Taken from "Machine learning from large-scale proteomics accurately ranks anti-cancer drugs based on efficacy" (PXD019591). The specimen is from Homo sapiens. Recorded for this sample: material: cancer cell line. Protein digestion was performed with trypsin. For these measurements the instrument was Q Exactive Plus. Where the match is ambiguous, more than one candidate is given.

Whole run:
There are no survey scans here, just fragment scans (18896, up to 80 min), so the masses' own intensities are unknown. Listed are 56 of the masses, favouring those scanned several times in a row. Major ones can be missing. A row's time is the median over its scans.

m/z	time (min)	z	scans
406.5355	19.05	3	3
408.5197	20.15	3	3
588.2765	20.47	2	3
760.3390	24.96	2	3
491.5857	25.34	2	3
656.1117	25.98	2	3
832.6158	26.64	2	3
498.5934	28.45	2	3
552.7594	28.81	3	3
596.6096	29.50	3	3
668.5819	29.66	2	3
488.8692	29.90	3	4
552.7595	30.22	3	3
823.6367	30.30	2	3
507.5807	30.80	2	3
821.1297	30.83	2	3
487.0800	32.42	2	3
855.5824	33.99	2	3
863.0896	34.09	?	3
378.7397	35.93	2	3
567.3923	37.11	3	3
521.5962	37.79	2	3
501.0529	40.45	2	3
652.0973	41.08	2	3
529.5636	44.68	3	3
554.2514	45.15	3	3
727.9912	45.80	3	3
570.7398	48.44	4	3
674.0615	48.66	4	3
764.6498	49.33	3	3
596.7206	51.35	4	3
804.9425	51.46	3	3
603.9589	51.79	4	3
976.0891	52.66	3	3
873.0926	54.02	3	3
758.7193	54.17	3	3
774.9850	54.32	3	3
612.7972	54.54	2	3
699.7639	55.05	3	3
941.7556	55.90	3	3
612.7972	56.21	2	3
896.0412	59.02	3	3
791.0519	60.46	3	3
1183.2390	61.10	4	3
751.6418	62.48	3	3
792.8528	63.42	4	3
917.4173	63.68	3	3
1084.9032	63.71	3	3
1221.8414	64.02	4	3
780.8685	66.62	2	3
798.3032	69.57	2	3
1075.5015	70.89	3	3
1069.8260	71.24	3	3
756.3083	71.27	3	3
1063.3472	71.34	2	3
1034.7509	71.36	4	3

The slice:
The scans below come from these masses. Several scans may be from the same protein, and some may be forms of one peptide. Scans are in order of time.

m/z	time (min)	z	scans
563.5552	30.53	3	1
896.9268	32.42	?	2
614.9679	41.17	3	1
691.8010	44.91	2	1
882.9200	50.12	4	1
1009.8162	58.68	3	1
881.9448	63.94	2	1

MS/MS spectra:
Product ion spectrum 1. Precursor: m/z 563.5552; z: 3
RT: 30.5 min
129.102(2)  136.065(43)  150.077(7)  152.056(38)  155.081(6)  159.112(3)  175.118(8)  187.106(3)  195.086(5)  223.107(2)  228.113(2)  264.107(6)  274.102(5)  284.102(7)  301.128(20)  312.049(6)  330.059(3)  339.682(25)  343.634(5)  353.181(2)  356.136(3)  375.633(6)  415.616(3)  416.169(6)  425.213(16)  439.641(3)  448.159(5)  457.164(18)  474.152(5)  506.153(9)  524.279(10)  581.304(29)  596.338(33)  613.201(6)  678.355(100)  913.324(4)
Fragment matches: y1 (175.118) | y3 (425.213) | y4 (524.279) | y5 (581.304) | y6 (678.355) | y6^2+ (339.682) | b2 (301.128) | b8^2+ (506.153) | b6-H3PO4^2+ (356.136) | b8-H3PO4 (913.324) | b8-H3PO4^2+ (457.164) | int PG (155.081) | int VS-CO (159.112) | int VS (187.106) | int HG (195.086)
Top hit: YHGHS[+79.9663]M[+15.9949]SDPGVSYR
Conf.: 85%
Alternative assignments: YHGHSM[+15.9949]S[+79.9663]DPGVSYR - 10%
From: Pyruvate dehydrogenase E1 component subunit alpha, somatic form, mitochondrial (PDHA1, P08559) (or a close relative)

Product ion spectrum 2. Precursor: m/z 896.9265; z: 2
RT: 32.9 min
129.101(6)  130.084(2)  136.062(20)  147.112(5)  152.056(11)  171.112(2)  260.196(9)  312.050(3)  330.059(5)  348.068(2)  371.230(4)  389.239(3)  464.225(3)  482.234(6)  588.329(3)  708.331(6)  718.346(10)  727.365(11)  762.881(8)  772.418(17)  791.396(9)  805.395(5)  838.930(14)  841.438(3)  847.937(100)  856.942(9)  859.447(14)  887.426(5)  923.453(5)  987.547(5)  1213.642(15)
Fragment matches: y1 (147.112) | y2 (260.196) | y3 (389.239) | y5 (588.329) | y7 (772.418) | y8 (859.447) | y9 (987.547) | y11 (1213.642) | b2 (171.112) | y1-H2O (129.101) | y1-NH3 (130.084) | y3-H2O (371.230) | y8-H2O (841.438) | y15-H3PO4^2+ (727.365) | y16-H3PO4^2+ (762.881) | y17-H3PO4^2+ (791.396) | b7-H3PO4 (482.234) | b9-H3PO4 (708.331) | b11-H3PO4 (923.453) | b16-H3PO4^2+ (718.346) | prec-H3PO4^2+ (847.937)
Top hit: LGAGGGS[+79.9663]PEKSPSAQELK
Conf.: 99%
From: E3 ubiquitin-protein ligase CHIP (STUB1, Q9UNE7)

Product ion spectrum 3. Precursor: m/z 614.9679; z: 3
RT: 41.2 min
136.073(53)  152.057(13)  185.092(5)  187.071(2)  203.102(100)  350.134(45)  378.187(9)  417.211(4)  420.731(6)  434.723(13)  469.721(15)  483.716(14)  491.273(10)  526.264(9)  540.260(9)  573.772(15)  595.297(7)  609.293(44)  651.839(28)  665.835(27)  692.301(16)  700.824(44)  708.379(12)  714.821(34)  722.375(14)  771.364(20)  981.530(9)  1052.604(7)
Fragment matches: y2 (203.102) | b2 (187.071) | b3 (350.134) | b12^2+ (714.821) | b13^2+ (771.364) | y2-H2O (185.092) | b10-H3PO4^2+ (573.772) | b12-H3PO4^2+ (665.835) | b13-H3PO4^2+ (722.375) | prec-NH3^3+ (609.293) | immonium Y (136.073)
Top hit: ADYIPS[+79.9663]HRHSAIIVPS
Conf.: 45%
Alternative assignments: ADYIPSHRHS[+79.9663]AIIVPS - 45%
From: Tyrosine-protein phosphatase non-receptor type 14 (PTPN14, Q15678)

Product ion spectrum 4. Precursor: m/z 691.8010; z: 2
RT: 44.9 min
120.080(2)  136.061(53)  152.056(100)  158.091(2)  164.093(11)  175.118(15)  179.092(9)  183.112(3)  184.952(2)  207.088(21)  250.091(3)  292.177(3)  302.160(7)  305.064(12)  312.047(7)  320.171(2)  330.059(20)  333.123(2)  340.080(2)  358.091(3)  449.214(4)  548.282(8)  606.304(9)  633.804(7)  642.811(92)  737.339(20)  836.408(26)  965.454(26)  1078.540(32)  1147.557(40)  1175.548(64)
Fragment matches: y1 (175.118) | y5 (606.304) | y6 (737.339) | y7 (836.408) | y8 (965.454) | y9 (1078.540) | b2 (305.064) | y1-NH3 (158.091) | y10-H3PO4 (1147.557) | b2-H3PO4 (207.088) | b3-H3PO4 (320.171) | b4-H3PO4 (449.214) | b5-H3PO4 (548.282) | prec-H3PO4^2+ (642.811) | int MNS (333.123)
Top hit: HS[+79.9663]LEVMNSMVR
Conf.: 99%
From: Tyrosine-protein phosphatase non-receptor type 14 (PTPN14, Q15678)

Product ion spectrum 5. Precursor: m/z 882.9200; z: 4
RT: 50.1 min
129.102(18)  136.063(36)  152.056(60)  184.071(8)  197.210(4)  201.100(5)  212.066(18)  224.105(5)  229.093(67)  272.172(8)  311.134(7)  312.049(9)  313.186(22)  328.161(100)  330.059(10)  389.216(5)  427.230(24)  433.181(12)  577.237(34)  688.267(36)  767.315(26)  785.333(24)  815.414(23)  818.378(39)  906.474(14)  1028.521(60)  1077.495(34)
Fragment matches: y3 (433.181) | y5 (577.237) | y7 (818.378) | b2 (229.093) | b3 (328.161) | b4 (427.230) | y6-NH3 (688.267) | b2-NH3 (212.066) | b3-NH3 (311.134) | b21-H3PO4^2+ (1028.521) | a2 (201.100) | int NVV (313.186)
Top hit: NNVVPSKPGASAISHTVST[+79.9663]PELANMQLQGSHNY
Conf.: 30%
Alternative assignments: NNVVPSKPGASAISHTVS[+79.9663]TPELANMQLQGSHNY - 15%; NNVVPSKPGAS[+79.9663]AISHTVSTPELANMQLQGSHNY - 15%; NNVVPSKPGASAIS[+79.9663]HTVSTPELANMQLQGSHNY - 10%
From: Tyrosine-protein phosphatase non-receptor type 14 (PTPN14, Q15678), if the peptide is right

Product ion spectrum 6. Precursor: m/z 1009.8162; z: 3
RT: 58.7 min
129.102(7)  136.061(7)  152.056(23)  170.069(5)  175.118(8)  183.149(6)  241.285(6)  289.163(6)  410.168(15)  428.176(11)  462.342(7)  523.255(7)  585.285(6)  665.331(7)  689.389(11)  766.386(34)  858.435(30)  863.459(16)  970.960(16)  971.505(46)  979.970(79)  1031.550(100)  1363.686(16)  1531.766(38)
Fragment matches: y1 (175.118) | y2 (289.163) | y6 (689.389) | y8 (863.459) | y10 (1031.550) | y14 (1363.686) | y16 (1531.766) | y16^2+ (766.386) | y21^2+ (979.970) | y21-H2O^2+ (970.960) | b8-H3PO4 (858.435) | b9-H3PO4 (971.505) | int PN[+0.9840]GGT (428.176)
Top hit: S[+79.9663]FGDKDLILPN[+0.9840]GGTPAGTSSPASSSSLLNR
Conf.: 90%
From: Sorting nexin-30 (SNX30, Q5VWJ9)

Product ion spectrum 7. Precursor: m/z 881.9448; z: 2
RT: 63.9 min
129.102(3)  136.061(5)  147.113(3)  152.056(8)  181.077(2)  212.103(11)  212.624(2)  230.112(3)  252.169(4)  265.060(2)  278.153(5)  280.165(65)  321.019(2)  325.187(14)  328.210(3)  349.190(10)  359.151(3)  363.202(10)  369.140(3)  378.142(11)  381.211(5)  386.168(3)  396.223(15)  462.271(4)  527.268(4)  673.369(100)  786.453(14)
Fragment matches: y1 (147.113) | y2 (278.153) | y3 (349.190) | y4 (462.271) | y6 (673.369) | y7 (786.453) | b2 (265.060) | b3 (378.142) | y1-H2O (129.102) | b3-H3PO4 (280.165) | b4-H3PO4 (381.211) | int PN (212.103) | int TQ (230.112) | int IPN (325.187) | int QEQ (386.168) | int PNLA (396.223) | int PNLAM (527.268)
Top hit: S[+79.9663]PLTQEQLIPNLAMK
Conf.: 99%
From: E3 ubiquitin-protein ligase CHIP (STUB1, Q9UNE7)

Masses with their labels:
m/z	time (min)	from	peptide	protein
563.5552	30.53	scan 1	YHGHS[+79.9663]M[+15.9949]SDPGVSYR (site uncertain)	PDHA1 (or a close relative)
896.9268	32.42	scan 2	LGAGGGS[+79.9663]PEKSPSAQELK	STUB1
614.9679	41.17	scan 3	ADYIPS[+79.9663]HRHSAIIVPS (site uncertain)	PTPN14
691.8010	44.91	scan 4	HS[+79.9663]LEVMNSMVR	PTPN14
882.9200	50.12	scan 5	NNVVPSKPGASAISHTVST[+79.9663]PELANMQLQGSHNY (only a guess)	PTPN14, if the peptide is right
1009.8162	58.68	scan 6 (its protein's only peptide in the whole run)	S[+79.9663]FGDKDLILPN[+0.9840]GGTPAGTSSPASSSSLLNR	SNX30 (rests on one peptide)
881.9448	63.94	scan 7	S[+79.9663]PLTQEQLIPNLAMK	STUB1

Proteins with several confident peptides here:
- Scans 2 and 7: 2 peptides of E3 ubiquitin-protein ligase CHIP (STUB1, Q9UNE7). These scans cover residues 13-30 and 273-287 of its 303 residues.
- Scans 3 and 4: 2 peptides of Tyrosine-protein phosphatase non-receptor type 14 (PTPN14, Q15678). These scans cover residues 423-438 and 641-651 of its 1187 residues. Scan 5 may belong here too.